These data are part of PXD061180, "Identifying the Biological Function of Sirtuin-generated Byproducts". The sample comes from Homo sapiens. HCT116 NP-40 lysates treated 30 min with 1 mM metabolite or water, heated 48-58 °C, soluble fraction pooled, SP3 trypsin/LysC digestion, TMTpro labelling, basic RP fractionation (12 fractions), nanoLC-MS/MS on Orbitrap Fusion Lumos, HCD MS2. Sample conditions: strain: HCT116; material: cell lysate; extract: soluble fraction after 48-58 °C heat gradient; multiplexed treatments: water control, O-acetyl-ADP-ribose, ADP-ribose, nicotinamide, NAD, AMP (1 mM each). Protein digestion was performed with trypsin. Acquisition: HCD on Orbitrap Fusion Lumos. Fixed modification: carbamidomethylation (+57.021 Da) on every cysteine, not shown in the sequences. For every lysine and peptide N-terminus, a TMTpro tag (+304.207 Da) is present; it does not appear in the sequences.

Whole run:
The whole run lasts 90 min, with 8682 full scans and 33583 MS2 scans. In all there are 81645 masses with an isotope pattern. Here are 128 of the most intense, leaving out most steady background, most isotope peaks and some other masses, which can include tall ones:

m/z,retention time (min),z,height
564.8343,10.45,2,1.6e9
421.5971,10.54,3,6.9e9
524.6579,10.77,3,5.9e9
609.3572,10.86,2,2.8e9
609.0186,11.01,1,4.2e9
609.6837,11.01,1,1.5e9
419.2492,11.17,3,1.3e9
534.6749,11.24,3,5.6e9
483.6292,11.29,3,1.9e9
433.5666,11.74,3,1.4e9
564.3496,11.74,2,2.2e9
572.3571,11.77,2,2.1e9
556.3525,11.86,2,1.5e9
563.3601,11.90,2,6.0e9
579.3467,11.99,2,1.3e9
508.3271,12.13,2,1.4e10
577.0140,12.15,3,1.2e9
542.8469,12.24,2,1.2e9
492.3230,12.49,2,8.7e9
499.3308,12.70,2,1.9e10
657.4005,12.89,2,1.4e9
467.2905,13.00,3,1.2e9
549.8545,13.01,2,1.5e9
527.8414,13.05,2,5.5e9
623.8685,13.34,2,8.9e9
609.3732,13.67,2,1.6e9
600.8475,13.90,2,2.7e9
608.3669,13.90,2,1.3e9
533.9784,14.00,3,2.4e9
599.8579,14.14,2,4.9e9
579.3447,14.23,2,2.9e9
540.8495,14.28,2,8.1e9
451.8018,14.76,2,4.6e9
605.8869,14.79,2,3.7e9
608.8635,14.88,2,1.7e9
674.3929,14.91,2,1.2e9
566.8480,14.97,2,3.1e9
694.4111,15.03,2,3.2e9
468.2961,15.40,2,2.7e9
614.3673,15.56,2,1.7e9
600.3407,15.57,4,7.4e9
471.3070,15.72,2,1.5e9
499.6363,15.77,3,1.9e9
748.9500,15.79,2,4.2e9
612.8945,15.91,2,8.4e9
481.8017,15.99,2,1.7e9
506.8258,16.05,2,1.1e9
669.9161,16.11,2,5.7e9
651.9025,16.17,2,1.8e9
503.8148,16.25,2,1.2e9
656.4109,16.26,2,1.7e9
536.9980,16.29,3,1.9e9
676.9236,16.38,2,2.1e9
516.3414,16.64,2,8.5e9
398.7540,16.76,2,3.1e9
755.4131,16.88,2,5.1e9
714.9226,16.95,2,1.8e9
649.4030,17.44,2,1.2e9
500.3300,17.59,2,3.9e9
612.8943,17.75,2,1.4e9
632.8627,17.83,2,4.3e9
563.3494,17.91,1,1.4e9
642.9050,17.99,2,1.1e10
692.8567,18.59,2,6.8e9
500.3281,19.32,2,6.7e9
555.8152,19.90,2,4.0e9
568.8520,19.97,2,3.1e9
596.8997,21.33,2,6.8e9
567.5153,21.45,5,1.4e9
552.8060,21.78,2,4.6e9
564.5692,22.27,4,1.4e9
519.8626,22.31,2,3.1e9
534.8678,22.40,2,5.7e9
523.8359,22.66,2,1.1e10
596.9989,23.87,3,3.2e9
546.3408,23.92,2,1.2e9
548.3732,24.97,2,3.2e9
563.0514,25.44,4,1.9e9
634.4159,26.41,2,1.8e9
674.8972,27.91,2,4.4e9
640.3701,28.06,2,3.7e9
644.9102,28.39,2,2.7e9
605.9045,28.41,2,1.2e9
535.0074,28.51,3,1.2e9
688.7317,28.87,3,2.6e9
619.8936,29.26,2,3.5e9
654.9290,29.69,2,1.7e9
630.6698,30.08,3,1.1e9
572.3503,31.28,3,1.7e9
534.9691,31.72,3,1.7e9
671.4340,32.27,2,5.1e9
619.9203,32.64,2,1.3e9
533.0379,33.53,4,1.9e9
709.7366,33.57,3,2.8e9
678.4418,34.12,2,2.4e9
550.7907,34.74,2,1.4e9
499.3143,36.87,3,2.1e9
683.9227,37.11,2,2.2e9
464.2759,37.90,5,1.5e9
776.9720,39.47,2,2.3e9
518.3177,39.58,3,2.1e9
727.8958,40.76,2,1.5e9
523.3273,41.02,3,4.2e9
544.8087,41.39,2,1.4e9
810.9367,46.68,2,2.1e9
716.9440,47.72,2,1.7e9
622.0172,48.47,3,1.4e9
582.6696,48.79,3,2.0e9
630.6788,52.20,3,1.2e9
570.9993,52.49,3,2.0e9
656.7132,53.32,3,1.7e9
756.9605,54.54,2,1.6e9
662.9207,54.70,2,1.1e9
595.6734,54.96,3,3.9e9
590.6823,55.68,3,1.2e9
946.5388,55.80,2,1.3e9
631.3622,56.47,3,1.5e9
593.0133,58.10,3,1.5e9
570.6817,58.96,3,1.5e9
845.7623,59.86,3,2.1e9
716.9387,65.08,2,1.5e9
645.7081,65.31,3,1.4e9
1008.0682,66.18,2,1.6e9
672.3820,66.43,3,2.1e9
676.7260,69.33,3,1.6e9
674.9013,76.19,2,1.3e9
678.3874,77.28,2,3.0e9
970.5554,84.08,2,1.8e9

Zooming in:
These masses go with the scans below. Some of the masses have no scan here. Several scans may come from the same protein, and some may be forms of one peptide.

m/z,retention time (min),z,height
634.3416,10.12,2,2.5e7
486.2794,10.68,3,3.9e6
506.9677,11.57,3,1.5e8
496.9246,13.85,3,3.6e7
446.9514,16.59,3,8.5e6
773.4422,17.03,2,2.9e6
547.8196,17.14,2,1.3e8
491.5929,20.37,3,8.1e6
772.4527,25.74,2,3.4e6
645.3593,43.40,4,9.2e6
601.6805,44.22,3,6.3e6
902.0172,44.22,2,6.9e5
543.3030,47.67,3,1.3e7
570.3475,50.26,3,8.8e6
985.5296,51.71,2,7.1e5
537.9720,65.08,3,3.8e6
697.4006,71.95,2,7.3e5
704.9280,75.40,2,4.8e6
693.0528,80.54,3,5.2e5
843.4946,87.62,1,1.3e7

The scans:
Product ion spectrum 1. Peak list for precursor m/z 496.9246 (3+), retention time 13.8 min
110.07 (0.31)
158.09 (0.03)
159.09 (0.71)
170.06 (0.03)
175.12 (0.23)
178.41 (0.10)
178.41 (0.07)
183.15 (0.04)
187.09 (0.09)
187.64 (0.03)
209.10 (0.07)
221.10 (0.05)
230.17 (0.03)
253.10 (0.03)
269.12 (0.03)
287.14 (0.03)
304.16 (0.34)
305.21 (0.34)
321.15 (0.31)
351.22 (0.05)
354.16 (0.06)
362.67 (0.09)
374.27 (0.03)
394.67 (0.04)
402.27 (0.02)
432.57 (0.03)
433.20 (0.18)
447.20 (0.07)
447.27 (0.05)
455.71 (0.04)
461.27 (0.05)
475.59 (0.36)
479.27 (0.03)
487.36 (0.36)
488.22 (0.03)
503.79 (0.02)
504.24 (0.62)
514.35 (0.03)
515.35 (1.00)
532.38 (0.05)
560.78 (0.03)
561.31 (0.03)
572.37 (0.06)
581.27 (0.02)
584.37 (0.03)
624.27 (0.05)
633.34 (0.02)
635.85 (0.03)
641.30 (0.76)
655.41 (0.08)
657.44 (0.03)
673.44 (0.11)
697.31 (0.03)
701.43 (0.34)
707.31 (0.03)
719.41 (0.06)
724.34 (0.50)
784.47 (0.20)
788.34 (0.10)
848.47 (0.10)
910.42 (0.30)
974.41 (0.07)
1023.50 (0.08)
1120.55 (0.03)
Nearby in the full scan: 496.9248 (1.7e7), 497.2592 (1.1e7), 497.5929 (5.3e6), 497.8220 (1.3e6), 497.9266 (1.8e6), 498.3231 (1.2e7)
Candidate sequences:
1. PIWM(ox)HAEER (near certain)
Source protein: Kinesin light chain 1 (KLC1, Q07866) (or a close relative)
Assigned peaks:
175.12: y1+ +R
304.16: y2+ +E
433.20: y3+ +E
504.24: y4+ +A
641.30: y5+ +H
321.15: y5++
788.34: y6+ +M(ox)
394.67: y6++
974.41: y7+ +W
402.27: b1+ +P
515.35: b2+ +I
701.43: b3+ +W
848.47: b4+ +M(ox)
158.09: y1-NH3+
287.14: y2-NH3+
624.27: y5-NH3+
724.34: y6-CH4SO+
362.67: y6-CH4SO++
910.42: y7-CH4SO+
1023.50: y8-CH4SO+
784.47: b4-CH4SO+
374.27: a1+
487.36: a2+
673.44: a3+
475.59: precursor-CH4SO+++
209.10: internal HA
110.07: immonium H
159.09: immonium W
305.21: cleaved tag

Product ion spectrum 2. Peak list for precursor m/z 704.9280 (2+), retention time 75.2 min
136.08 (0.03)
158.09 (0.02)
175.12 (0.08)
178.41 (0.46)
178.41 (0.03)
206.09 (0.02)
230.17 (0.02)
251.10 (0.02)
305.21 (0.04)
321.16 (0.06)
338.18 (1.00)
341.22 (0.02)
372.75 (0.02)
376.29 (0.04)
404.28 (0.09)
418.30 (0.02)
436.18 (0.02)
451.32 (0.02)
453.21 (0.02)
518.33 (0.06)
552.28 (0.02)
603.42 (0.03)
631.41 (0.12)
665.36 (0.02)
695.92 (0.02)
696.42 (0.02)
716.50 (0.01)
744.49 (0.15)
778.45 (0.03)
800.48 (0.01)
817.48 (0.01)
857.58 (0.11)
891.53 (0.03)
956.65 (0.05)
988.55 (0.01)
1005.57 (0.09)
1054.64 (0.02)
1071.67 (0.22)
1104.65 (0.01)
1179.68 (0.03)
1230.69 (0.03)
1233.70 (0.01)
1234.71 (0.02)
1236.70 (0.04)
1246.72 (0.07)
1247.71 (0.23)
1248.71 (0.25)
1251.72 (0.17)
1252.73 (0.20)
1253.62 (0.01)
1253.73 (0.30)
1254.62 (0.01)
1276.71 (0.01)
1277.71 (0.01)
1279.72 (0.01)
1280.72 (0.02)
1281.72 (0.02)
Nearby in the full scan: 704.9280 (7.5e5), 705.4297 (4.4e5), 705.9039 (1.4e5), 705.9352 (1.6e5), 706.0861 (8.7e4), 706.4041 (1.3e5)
Candidate sequences:
1. VNLLLVDYR (near certain)
Source protein: Protein ABHD13 (ABHD13, Q7L211)
Assigned peaks:
175.12: y1+ +R
338.18: y2+ +Y
453.21: y3+ +D
552.28: y4+ +V
665.36: y5+ +L
778.45: y6+ +L
891.53: y7+ +L
1005.57: y8+ +N
404.28: b1+ +V
518.33: b2+ +N
631.41: b3+ +L
744.49: b4+ +L
857.58: b5+ +L
956.65: b6+ +V
1071.67: b7+ +D
158.09: y1-NH3+
321.16: y2-NH3+
436.18: y3-NH3+
988.55: y8-NH3+
1054.64: b7-NH3+
376.29: a1+
603.42: a3+
716.50: a4+
695.92: precursor-H2O++
696.42: precursor-NH3++
341.22: internal NLL
136.08: immonium Y
305.21: cleaved tag

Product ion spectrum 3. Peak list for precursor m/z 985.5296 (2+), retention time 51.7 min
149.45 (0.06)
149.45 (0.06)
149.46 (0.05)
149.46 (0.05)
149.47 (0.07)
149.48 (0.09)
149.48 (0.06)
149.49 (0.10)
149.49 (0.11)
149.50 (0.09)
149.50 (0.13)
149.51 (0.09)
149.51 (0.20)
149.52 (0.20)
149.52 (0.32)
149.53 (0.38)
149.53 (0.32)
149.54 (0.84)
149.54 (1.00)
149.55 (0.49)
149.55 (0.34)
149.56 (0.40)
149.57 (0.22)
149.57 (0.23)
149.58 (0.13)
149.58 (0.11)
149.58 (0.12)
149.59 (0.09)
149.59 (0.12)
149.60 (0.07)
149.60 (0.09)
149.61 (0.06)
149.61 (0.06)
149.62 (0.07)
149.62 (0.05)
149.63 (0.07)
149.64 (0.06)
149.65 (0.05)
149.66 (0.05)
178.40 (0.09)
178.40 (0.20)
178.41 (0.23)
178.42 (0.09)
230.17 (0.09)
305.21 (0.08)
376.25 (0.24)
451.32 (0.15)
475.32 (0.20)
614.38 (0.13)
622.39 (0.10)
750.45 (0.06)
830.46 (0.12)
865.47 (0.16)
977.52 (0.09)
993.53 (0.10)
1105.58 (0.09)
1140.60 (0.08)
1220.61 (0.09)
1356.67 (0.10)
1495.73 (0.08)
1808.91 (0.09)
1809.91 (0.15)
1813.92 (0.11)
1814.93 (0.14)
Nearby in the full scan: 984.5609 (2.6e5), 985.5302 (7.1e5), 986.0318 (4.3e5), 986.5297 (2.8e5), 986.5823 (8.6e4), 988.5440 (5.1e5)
Candidate sequences:
1. AVFQDQFSEYK (near certain)
Source protein: MARVEL domain-containing protein 2 (MARVELD2, Q8N4S9)
Assigned peaks:
451.32: y1+ +K
614.38: y2+ +Y
830.46: y4+ +SE
977.52: y5+ +F
1105.58: y6+ +Q
1220.61: y7+ +D
1495.73: y9+ +FQ
376.25: b1+ +A
475.32: b2+ +V
622.39: b3+ +F
750.45: b4+ +Q
865.47: b5+ +D
993.53: b6+ +Q
1140.60: b7+ +F
1356.67: b9+ +SE
305.21: cleaved tag

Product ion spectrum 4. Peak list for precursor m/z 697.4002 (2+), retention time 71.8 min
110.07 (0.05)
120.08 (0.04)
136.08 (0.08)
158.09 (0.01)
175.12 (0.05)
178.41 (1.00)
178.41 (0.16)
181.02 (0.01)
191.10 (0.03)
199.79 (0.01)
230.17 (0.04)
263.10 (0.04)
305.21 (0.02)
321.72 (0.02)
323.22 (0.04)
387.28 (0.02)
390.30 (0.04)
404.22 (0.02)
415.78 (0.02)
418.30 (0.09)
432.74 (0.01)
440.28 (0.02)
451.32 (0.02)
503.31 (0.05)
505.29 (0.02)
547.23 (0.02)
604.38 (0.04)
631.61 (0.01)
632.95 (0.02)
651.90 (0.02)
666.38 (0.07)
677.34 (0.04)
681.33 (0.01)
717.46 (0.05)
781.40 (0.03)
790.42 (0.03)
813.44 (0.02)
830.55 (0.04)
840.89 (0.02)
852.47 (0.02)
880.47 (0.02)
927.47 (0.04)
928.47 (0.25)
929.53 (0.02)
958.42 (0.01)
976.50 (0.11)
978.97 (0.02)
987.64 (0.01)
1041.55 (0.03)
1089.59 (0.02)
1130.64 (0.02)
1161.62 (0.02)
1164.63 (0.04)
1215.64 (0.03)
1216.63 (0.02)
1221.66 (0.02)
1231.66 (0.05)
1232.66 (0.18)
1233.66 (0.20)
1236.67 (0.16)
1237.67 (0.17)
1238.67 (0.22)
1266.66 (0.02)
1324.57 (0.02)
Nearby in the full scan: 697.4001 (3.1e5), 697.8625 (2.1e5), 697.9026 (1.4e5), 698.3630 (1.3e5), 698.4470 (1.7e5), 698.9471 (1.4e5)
Candidate sequences:
1. IWLLCTGAR (very likely)
Source protein: Small ribosomal subunit protein uS7 (RPS5, P46782)
Assigned peaks:
175.12: y1+ +R
404.22: y4+ +TGA
677.34: y6+ +LC
790.42: y7+ +L
976.50: y8+ +W
418.30: b1+ +I
604.38: b2+ +W
717.46: b3+ +L
830.55: b4+ +L
158.09: y1-NH3+
547.23: y5-NH3+
1130.64: b7-H2O+
390.30: a1+
305.21: cleaved tag

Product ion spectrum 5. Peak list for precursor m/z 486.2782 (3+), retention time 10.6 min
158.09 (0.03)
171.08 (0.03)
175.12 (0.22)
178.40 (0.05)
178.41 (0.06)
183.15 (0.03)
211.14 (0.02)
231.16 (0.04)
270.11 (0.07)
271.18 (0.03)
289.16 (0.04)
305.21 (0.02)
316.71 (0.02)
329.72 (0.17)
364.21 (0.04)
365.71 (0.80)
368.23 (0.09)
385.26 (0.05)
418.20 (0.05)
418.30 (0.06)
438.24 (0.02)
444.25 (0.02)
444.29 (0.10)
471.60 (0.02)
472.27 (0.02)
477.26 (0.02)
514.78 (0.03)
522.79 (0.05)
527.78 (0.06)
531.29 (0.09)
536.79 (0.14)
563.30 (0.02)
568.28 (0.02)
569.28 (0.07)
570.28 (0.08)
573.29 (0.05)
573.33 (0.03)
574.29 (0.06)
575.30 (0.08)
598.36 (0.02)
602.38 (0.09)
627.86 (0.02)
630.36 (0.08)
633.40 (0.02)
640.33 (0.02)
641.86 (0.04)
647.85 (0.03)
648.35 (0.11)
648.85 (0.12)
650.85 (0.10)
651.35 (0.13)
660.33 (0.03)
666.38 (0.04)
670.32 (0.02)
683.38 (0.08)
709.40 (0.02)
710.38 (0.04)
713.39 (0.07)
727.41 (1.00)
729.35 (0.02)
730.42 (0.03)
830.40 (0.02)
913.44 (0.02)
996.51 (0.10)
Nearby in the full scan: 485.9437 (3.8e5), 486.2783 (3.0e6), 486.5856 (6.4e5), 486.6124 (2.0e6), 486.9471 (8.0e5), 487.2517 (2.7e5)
Candidate sequences:
1. RPGDPGSTPLR (near certain)
Source protein: Nck-associated protein 5-like (NCKAP5L, Q9HCH0)
Assigned peaks:
175.12: y1+ +R
385.26: y3+ +PL
573.33: y5+ +ST
630.36: y6+ +G
727.41: y7+ +P
364.21: y7++
996.51: y10+ +PGD
231.16: b1++ +R
730.42: b4+ +PGD
365.71: b4++
536.79: b8++
641.86: b10++ +PL
158.09: y1-NH3+
271.18: y2-NH3+
368.23: y3-NH3+
709.40: y7-H2O+
710.38: y7-NH3+
598.36: b3-NH3+
713.39: b4-NH3+
477.26: b7-H2O++
527.78: b8-H2O++
183.15: internal PL-CO
211.14: internal PL
270.11: internal PGD
305.21: cleaved tag

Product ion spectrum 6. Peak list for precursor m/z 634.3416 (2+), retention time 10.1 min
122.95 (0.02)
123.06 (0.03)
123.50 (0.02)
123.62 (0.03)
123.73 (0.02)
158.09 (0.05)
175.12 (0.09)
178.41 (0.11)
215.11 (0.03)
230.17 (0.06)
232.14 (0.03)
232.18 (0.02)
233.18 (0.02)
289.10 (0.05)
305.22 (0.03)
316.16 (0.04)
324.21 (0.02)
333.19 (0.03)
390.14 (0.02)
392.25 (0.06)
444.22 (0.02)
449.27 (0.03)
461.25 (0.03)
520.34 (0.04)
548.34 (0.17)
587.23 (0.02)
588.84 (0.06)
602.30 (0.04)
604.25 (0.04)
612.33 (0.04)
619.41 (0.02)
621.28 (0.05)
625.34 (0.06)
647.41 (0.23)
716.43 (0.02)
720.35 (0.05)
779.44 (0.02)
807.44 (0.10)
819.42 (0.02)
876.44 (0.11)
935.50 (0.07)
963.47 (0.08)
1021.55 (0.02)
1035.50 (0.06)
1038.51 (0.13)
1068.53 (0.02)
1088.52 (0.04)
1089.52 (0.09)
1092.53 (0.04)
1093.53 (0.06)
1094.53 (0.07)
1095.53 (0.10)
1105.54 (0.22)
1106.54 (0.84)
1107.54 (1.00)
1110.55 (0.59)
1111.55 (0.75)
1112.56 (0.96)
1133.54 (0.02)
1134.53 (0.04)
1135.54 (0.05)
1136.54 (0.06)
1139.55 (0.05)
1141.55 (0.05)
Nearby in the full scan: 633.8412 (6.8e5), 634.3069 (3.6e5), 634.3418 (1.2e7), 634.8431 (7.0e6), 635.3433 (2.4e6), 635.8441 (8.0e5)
Candidate sequences:
1. SGVVCQTGR (near certain)
Source protein: CUB domain-containing protein 1 (CDCP1, Q9H5V8)
Assigned peaks:
175.12: y1+ +R
232.14: y2+ +G
333.19: y3+ +T
461.25: y4+ +Q
621.28: y5+ +C
720.35: y6+ +V
819.42: y7+ +V
876.44: y8+ +G
392.25: b1+ +S
449.27: b2+ +G
548.34: b3+ +V
647.41: b4+ +V
807.44: b5+ +C
935.50: b6+ +Q
158.09: y1-NH3+
215.11: y2-NH3+
316.16: y3-NH3+
444.22: y4-NH3+
604.25: y5-NH3+
520.34: a3+
619.41: a4+
779.44: a5+
625.34: precursor-H2O++
305.22: cleaved tag

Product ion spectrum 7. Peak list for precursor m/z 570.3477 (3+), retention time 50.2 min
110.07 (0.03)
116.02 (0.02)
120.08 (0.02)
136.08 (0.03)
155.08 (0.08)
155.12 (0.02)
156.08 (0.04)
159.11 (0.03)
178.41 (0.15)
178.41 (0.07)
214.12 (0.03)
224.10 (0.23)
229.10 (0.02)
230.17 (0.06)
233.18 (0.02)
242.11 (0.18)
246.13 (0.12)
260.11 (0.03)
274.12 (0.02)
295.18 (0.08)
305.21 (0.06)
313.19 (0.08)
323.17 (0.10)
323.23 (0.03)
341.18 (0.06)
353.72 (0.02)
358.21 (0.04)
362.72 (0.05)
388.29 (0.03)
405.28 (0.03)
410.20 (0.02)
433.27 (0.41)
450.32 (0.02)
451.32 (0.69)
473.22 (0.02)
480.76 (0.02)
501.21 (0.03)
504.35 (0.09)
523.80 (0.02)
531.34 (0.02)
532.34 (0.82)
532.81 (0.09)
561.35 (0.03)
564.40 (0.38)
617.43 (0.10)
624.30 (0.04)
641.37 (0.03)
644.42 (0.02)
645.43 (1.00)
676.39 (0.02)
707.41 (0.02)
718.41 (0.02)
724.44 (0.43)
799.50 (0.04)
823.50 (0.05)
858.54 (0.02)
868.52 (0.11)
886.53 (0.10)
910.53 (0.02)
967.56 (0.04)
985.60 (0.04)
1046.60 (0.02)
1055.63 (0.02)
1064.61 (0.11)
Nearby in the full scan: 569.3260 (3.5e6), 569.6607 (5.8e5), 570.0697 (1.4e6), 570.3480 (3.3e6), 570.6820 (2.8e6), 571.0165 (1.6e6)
Candidate sequences:
1. QVIPGSVCLK (near certain)
Source protein: RNA-binding protein 12 (RBM12, Q9NTZ6)
Assigned peaks:
451.32: y1+ +K
564.40: y2+ +L
724.44: y3+ +C
362.72: y3++
823.50: y4+ +V
910.53: y5+ +S
967.56: y6+ +G
1064.61: y7+ +P
532.81: y7++
433.27: b1+ +Q
532.34: b2+ +V
645.43: b3+ +I
799.50: b5+ +PG
886.53: b6+ +S
985.60: b7+ +V
707.41: y3-NH3+
1046.60: y7-H2O+
523.80: y7-H2O++
868.52: b6-H2O+
405.28: a1+
504.35: a2+
617.43: a3+
858.54: a6+
155.08: internal PG
224.10: internal PGS-H2O
242.11: internal PGS
246.13: internal CL-CO
260.11: internal VC
274.12: internal CL
341.18: internal PGSV
501.21: internal PGSVC
305.21: cleaved tag

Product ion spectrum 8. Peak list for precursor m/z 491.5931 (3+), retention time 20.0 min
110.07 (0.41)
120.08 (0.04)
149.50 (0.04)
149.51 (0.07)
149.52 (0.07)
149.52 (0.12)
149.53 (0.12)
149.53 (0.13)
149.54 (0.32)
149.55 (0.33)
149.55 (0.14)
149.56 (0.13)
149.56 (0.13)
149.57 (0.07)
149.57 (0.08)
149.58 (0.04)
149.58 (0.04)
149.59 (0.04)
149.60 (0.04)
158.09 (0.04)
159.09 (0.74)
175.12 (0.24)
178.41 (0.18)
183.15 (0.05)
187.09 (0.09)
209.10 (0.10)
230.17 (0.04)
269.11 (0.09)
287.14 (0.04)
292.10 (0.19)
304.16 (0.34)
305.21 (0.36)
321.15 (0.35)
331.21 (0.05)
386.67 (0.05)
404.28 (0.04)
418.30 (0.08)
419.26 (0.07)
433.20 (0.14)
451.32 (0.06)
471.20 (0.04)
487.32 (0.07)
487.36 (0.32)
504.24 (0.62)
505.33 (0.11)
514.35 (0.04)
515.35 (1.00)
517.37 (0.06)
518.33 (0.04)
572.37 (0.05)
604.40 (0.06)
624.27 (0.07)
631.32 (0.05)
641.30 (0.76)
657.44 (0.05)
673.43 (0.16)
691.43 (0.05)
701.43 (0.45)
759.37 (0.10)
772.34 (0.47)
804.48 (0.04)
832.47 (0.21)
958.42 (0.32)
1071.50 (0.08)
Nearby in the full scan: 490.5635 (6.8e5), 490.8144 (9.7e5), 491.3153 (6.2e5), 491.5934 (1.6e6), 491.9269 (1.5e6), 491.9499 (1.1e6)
Against scan 1, the neutral mass is about 15.99 Da lighter. The peaks in common include scan 1's b2+, b3+, y1+, y2+, y3+, y4+, y5+ and y5++. Shifted by that mass, divided by the ion's charge: that scan's b4+ to 832.47, y6+ to 772.34, y6++ to 386.67, y7+ to 958.42.
Candidate sequences:
1. PIWMHAEER (near certain)
Source protein: Kinesin light chain 1 (KLC1, Q07866) (or a close relative)
Assigned peaks:
175.12: y1+ +R
304.16: y2+ +E
433.20: y3+ +E
504.24: y4+ +A
641.30: y5+ +H
321.15: y5++
772.34: y6+ +M
386.67: y6++
958.42: y7+ +W
1071.50: y8+ +I
515.35: b2+ +PI
701.43: b3+ +W
832.47: b4+ +M
158.09: y1-NH3+
287.14: y2-NH3+
624.27: y5-NH3+
471.20: y7-NH3++
487.36: a2+
673.43: a3+
804.48: a4+
209.10: internal HA
269.11: internal MH
110.07: immonium H
159.09: immonium W
305.21: cleaved tag

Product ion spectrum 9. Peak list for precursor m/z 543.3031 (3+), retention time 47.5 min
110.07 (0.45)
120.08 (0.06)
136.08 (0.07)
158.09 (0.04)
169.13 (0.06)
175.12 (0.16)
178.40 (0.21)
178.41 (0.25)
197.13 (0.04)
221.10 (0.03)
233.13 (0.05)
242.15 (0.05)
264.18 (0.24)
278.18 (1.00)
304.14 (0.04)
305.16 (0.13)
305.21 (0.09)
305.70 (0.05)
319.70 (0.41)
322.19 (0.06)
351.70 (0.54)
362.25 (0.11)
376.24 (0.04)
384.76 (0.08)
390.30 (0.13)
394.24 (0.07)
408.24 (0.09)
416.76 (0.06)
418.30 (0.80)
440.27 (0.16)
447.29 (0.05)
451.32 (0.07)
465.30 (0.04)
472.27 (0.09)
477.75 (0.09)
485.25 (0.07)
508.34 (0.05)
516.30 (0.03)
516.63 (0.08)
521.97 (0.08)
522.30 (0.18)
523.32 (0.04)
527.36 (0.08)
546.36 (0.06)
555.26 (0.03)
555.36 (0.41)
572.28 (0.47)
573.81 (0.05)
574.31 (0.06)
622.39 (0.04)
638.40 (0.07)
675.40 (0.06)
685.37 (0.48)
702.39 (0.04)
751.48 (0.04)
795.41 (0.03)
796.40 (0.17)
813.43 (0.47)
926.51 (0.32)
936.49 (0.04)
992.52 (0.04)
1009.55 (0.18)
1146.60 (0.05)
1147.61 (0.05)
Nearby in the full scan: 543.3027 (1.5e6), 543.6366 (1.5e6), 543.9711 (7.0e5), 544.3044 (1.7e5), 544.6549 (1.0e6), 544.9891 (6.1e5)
Candidate sequences:
1. LHM(ox)LQISYFR (near certain)
Source protein: Endothelial protein C receptor (PROCR, Q9UNN8)
Assigned peaks:
175.12: y1+ +R
322.19: y2+ +F
485.25: y3+ +Y
572.28: y4+ +S
685.37: y5+ +I
813.43: y6+ +Q
926.51: y7+ +L
418.30: b1+ +L
555.36: b2+ +H
278.18: b2++
702.39: b3+ +M(ox)
351.70: b3++
408.24: b4++ +L
472.27: b5++ +Q
158.09: y1-NH3+
305.16: y2-NH3+
555.26: y4-NH3+
795.41: y6-H2O+
796.40: y6-NH3+
1009.55: y8-CH4SO+
1146.60: y9-CH4SO+
638.40: b3-CH4SO+
751.48: b4-CH4SO+
390.30: a1+
527.36: a2+
521.97: precursor-CH4SO+++
242.15: internal LQ
110.07: immonium H
120.08: immonium F
136.08: immonium Y
305.21: cleaved tag
1147.61: y9-CH4SO+ iso1

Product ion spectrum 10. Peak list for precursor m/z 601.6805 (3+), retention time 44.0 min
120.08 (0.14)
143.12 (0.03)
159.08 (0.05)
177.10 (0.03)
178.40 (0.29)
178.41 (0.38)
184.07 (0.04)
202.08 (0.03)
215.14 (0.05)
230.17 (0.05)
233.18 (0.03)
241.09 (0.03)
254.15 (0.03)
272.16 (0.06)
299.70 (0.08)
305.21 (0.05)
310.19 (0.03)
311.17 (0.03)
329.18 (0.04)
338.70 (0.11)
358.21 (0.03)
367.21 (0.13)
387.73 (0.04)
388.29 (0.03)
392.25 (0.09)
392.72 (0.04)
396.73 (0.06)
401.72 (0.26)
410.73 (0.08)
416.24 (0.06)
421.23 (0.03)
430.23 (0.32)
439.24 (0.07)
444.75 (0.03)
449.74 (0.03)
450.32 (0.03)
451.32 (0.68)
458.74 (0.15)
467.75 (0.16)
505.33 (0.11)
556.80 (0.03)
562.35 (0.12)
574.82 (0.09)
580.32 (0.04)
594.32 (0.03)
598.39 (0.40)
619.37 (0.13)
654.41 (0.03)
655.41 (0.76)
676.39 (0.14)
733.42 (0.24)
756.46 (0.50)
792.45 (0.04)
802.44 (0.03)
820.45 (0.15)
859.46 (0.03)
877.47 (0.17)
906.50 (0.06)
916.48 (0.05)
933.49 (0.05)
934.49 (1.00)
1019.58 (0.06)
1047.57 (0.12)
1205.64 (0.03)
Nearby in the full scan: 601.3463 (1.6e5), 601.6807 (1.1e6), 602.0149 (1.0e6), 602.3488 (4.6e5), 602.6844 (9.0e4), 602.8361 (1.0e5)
Candidate sequences:
1. SLGGGGSGGLTGFK (near certain)
Source protein: Regulation of nuclear pre-mRNA domain-containing protein 2 (RPRD2, Q5VT52)
Assigned peaks:
451.32: y1+ +K
598.39: y2+ +F
299.70: y2++
655.41: y3+ +G
756.46: y4+ +T
392.25: b1+ +S
505.33: b2+ +L
562.35: b3+ +G
619.37: b4+ +G
676.39: b5+ +G
733.42: b6+ +G
820.45: b7+ +S
877.47: b8+ +G
934.49: b9+ +G
1047.57: b10+ +L
1205.64: b12+ +TG
802.44: b7-H2O+
859.46: b8-H2O+
916.48: b9-H2O+
792.45: a7+
906.50: a9+
1019.58: a10+
159.08: internal TG
184.07: internal GGS-H2O
202.08: internal GGS
215.14: internal LT
254.15: internal GLT-H2O
272.16: internal GLT
329.18: internal GGLT
120.08: immonium F
305.21: cleaved tag

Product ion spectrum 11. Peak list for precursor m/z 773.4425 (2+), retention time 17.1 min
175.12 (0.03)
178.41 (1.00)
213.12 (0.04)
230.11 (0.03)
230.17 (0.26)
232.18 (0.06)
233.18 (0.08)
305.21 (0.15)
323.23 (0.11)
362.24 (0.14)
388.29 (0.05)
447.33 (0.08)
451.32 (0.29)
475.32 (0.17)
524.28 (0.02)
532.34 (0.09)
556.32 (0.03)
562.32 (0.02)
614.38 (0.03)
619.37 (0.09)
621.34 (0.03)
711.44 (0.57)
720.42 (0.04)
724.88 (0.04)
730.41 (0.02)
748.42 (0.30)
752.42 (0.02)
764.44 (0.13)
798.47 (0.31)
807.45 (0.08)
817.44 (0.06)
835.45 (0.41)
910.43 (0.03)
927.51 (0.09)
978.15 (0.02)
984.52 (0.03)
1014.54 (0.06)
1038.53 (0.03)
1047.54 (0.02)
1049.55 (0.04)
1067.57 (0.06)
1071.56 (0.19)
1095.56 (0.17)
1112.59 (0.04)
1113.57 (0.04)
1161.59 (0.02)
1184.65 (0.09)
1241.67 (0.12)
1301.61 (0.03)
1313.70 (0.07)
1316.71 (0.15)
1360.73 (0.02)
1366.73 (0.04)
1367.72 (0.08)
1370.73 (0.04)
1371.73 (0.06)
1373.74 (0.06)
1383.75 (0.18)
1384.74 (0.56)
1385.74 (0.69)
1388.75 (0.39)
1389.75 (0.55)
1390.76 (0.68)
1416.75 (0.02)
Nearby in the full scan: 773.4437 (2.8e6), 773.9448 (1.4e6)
Candidate sequences:
1. GLGSESPYK (near certain)
Source protein: Regulation of nuclear pre-mRNA domain-containing protein 2 (RPRD2, Q5VT52)
Assigned peaks:
451.32: y1+ +K
614.38: y2+ +Y
711.44: y3+ +P
798.47: y4+ +S
927.51: y5+ +E
1014.54: y6+ +S
1071.56: y7+ +G
1184.65: y8+ +L
362.24: b1+ +G
475.32: b2+ +L
532.34: b3+ +G
619.37: b4+ +S
748.42: b5+ +E
835.45: b6+ +S
1095.56: b8+ +PY
730.41: b5-H2O+
817.44: b6-H2O+
447.33: a2+
720.42: a5+
807.45: a6+
1067.57: a8+
764.44: precursor-H2O++
305.21: cleaved tag

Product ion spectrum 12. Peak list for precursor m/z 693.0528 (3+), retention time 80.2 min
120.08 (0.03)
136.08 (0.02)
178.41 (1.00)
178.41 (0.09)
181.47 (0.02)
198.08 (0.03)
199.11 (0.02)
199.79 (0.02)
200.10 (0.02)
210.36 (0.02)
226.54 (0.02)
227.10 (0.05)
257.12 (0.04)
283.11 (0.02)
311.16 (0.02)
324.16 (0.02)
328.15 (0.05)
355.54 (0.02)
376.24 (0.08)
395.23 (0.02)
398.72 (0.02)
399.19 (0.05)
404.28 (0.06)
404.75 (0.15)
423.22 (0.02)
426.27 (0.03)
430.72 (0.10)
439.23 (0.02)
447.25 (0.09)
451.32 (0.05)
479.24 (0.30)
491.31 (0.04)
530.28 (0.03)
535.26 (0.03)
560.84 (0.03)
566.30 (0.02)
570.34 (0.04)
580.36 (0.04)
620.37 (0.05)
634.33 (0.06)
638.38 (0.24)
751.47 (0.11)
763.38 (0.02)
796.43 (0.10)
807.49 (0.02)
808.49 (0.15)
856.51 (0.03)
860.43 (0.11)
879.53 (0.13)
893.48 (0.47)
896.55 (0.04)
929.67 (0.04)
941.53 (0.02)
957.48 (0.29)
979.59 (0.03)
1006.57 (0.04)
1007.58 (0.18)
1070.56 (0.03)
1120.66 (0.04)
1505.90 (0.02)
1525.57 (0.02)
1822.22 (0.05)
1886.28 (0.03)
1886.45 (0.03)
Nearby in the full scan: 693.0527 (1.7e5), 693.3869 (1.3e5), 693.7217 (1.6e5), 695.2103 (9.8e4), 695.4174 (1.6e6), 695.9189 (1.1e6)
Candidate sequences:
1. VSFLGAQLPPEVAAM(ox)AR (near certain)
Source protein: COMM domain-containing protein 5 (COMMD5, Q9GZQ3)
Assigned peaks:
535.26: y5+
634.33: y6+ +V
763.38: y7+ +E
860.43: y8+ +P
430.72: y8++
957.48: y9+ +P
479.24: y9++
1070.56: y10+ +L
404.28: b1+ +V
491.31: b2+ +S
638.38: b3+ +F
751.47: b4+ +L
808.49: b5+ +G
879.53: b6+ +A
1007.58: b7+ +Q
1120.66: b8+ +L
570.34: y6-CH4SO+
796.43: y8-CH4SO+
398.72: y8-CH4SO++
893.48: y9-CH4SO+
447.25: y9-CH4SO++
1006.57: y10-CH4SO+
620.37: b3-H2O+
979.59: a7+
257.12: internal GAQ
324.16: internal PPE
423.22: internal PPEV
120.08: immonium F

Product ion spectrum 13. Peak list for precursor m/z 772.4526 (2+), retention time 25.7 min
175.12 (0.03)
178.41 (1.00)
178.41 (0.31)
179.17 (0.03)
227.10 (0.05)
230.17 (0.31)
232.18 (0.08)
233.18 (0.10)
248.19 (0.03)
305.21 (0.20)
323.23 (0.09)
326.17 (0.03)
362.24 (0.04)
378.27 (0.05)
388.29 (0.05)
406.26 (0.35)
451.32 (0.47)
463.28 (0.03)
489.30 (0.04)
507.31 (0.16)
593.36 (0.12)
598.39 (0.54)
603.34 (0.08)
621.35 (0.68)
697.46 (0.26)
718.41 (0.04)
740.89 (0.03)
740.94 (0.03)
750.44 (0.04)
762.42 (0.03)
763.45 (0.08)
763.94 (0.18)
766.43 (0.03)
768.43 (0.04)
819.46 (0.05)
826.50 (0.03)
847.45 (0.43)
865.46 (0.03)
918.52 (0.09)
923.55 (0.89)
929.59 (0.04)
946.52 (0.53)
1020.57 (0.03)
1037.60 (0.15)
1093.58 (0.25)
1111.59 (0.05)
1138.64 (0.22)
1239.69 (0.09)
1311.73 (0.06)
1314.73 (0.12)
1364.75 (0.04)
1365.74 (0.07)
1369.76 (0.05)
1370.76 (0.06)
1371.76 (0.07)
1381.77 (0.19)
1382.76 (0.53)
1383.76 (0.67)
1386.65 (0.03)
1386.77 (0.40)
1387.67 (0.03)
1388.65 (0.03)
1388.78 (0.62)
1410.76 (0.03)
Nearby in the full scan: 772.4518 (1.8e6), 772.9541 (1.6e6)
Candidate sequences:
1. TTNPEVFK (near certain)
Source protein: CUB domain-containing protein 1 (CDCP1, Q9H5V8)
Assigned peaks:
451.32: y1+ +K
598.39: y2+ +F
697.46: y3+ +V
826.50: y4+ +E
923.55: y5+ +P
1037.60: y6+ +N
1138.64: y7+ +T
406.26: b1+ +T
507.31: b2+ +T
621.35: b3+ +N
718.41: b4+ +P
847.45: b5+ +E
946.52: b6+ +V
1093.58: b7+ +F
1020.57: y6-NH3+
489.30: b2-H2O+
603.34: b3-H2O+
378.27: a1+
593.36: a3+
819.46: a5+
918.52: a6+
763.45: precursor-H2O++
763.94: precursor-NH3++
227.10: internal PE
326.17: internal PEV
305.21: cleaved tag

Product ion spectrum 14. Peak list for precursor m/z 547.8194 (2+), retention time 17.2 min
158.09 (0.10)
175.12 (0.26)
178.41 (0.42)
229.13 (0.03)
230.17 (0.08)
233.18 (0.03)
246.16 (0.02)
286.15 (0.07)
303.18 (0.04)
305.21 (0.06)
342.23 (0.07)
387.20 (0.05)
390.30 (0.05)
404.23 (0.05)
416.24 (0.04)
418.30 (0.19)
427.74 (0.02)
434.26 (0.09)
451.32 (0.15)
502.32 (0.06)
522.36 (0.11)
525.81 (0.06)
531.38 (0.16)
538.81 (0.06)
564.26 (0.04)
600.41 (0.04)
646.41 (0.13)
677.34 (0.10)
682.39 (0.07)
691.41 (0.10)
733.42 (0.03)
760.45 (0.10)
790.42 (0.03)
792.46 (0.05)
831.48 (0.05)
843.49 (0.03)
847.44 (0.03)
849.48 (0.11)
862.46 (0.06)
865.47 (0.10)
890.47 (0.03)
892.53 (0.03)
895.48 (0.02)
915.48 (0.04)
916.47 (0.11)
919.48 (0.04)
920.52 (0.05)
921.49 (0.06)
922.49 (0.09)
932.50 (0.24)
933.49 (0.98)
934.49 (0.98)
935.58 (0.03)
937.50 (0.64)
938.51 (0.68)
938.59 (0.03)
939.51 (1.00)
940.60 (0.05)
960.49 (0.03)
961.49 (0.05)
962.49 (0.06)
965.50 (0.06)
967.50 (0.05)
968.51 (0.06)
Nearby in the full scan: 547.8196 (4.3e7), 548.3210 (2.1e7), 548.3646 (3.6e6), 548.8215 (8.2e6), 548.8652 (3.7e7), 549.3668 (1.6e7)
Compared with scan 4, the neutral mass is about 299.16 Da lighter. Recurring here: that scan's b1+, y1+, y4+ and y6+. Shifted by that mass: scan 4's b4+ to 531.38 (b2+ here).
Candidate sequences:
1. LLCTGAR (near certain)
Source protein: Small ribosomal subunit protein uS7 (RPS5, P46782)
Assigned peaks:
175.12: y1+ +R
246.16: y2+ +A
303.18: y3+ +G
404.23: y4+ +T
564.26: y5+ +C
677.34: y6+ +L
418.30: b1+ +L
531.38: b2+ +L
691.41: b3+ +C
792.46: b4+ +T
849.48: b5+ +G
920.52: b6+ +A
158.09: y1-NH3+
229.13: y2-NH3+
286.15: y3-NH3+
387.20: y4-NH3+
390.30: a1+
892.53: a6+
538.81: precursor-H2O++
305.21: cleaved tag

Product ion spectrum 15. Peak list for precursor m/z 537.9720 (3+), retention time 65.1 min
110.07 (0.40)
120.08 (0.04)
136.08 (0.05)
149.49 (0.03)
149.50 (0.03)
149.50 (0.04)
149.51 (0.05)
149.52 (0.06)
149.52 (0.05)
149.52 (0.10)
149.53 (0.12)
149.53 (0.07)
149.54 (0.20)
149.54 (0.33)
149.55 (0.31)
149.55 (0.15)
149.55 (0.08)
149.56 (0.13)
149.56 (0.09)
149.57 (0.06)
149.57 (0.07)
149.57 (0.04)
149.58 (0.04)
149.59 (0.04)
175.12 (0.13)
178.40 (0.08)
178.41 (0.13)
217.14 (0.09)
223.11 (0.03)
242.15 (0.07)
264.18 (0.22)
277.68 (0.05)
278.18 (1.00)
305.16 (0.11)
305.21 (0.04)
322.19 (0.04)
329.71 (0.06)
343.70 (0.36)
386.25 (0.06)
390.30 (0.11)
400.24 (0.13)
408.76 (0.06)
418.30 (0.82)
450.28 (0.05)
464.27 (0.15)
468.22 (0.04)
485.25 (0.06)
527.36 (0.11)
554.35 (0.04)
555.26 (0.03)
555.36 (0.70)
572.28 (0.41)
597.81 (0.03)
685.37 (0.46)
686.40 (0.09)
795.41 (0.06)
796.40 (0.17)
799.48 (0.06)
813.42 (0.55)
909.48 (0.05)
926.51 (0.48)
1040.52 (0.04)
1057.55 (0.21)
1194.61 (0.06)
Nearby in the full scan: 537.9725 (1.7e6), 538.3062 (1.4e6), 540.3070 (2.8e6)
Against scan 9, this peptide measures about 15.99 Da lighter. Recurring here: scan 9's b2++, y1+, y2+, y3+, y4+, y5+, y6+ and y7+. Moved by the same mass, divided by the ion's charge: that scan's b3+ to 686.40, b3++ to 343.70, b4++ to 400.24, b5++ to 464.27.
Candidate sequences:
1. LHMLQISYFR (near certain)
Source protein: Endothelial protein C receptor (PROCR, Q9UNN8)
Assigned peaks:
175.12: y1+ +R
322.19: y2+ +F
485.25: y3+ +Y
572.28: y4+ +S
685.37: y5+ +I
813.42: y6+ +Q
926.51: y7+ +L
1057.55: y8+ +M
1194.61: y9+ +H
597.81: y9++
418.30: b1+ +L
555.36: b2+ +H
278.18: b2++
686.40: b3+ +M
343.70: b3++
799.48: b4+ +L
400.24: b4++
464.27: b5++ +Q
305.16: y2-NH3+
468.22: y3-NH3+
555.26: y4-NH3+
795.41: y6-H2O+
796.40: y6-NH3+
909.48: y7-NH3+
1040.52: y8-NH3+
390.30: a1+
527.36: a2+
242.15: internal LQ
110.07: immonium H
120.08: immonium F
136.08: immonium Y
305.21: cleaved tag

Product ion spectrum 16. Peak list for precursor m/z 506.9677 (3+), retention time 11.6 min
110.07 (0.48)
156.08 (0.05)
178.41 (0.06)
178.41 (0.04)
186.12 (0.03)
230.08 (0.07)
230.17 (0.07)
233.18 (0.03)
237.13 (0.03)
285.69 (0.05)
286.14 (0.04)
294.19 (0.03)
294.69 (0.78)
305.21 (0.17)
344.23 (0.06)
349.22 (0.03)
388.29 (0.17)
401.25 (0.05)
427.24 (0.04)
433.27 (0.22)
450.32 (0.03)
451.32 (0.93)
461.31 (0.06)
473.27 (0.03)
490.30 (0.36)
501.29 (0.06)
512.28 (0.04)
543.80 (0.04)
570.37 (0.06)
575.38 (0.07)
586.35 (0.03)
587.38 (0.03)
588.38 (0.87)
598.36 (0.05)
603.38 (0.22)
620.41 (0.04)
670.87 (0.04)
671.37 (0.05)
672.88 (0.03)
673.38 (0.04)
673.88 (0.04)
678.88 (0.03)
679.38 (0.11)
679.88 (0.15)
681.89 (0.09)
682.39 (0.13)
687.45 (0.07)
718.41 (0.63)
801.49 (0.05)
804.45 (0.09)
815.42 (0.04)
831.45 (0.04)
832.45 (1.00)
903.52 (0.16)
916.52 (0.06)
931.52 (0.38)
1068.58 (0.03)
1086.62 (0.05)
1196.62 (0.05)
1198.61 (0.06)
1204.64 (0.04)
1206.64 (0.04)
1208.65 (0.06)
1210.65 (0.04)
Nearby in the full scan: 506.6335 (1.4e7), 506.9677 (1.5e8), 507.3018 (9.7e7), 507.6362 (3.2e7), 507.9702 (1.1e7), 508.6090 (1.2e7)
Candidate sequences:
1. QGLDNVHK (near certain)
Source protein: Kinesin light chain 1 (KLC1, Q07866)
Assigned peaks:
451.32: y1+ +K
588.38: y2+ +H
294.69: y2++
687.45: y3+ +V
344.23: y3++
801.49: y4+ +N
401.25: y4++
916.52: y5+ +D
1086.62: y7+ +GL
433.27: b1+ +Q
490.30: b2+ +G
603.38: b3+ +L
718.41: b4+ +D
832.45: b5+ +N
931.52: b6+ +V
1068.58: b7+ +H
570.37: y2-H2O+
473.27: b2-NH3+
586.35: b3-NH3+
815.42: b5-NH3+
575.38: a3+
804.45: a5+
903.52: a6+
501.29: precursor-NH3+++
230.08: internal DN
237.13: internal VH
286.14: internal GLD
110.07: immonium H
305.21: cleaved tag

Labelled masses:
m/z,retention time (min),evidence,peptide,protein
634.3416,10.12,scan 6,SGVVCQTGR,CDCP1
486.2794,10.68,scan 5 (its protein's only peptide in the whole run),RPGDPGSTPLR,NCKAP5L (rests on one peptide)
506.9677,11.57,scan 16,QGLDNVHK,KLC1
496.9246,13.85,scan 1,PIWM(ox)HAEER,KLC1 (or a close relative)
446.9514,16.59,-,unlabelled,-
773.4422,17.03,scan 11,GLGSESPYK,RPRD2
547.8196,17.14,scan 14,LLCTGAR,RPS5
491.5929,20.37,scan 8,PIWMHAEER,KLC1 (or a close relative)
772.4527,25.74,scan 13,TTNPEVFK,CDCP1
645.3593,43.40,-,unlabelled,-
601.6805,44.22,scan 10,SLGGGGSGGLTGFK,RPRD2
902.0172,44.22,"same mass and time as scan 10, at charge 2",SLGGGGSGGLTGFK,RPRD2
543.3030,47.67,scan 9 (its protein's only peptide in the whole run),LHM(ox)LQISYFR,PROCR (rests on one peptide)
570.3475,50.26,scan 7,QVIPGSVCLK,RBM12
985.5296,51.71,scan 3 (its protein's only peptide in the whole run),AVFQDQFSEYK,MARVELD2 (rests on one peptide)
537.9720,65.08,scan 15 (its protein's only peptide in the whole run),LHMLQISYFR,PROCR (rests on one peptide)
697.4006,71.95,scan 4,IWLLCTGAR,RPS5
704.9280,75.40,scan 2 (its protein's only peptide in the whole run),VNLLLVDYR,ABHD13 (rests on one peptide)
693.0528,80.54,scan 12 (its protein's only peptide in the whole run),VSFLGAQLPPEVAAM(ox)AR,COMMD5 (rests on one peptide)
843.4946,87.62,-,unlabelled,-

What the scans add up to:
- Scans 1, 8 and 16: 2 peptides of Kinesin light chain 1 (KLC1, Q07866). These scans cover residues 425-433 and 496-503 of its 573 residues. 1 of the peptides could also come from a close relative.
- Scans 4 and 14: 2 peptides of Small ribosomal subunit protein uS7 (RPS5, P46782). These scans cover residues 151-159 of its 204 residues.
- Scans 6 and 13: 2 peptides of CUB domain-containing protein 1 (CDCP1, Q9H5V8). These scans cover residues 289-296 and 595-603 of its 836 residues.
- Scans 10 and 11: 2 peptides of Regulation of nuclear pre-mRNA domain-containing protein 2 (RPRD2, Q5VT52). These scans cover residues 793-801 and 1150-1163 of its 1461 residues.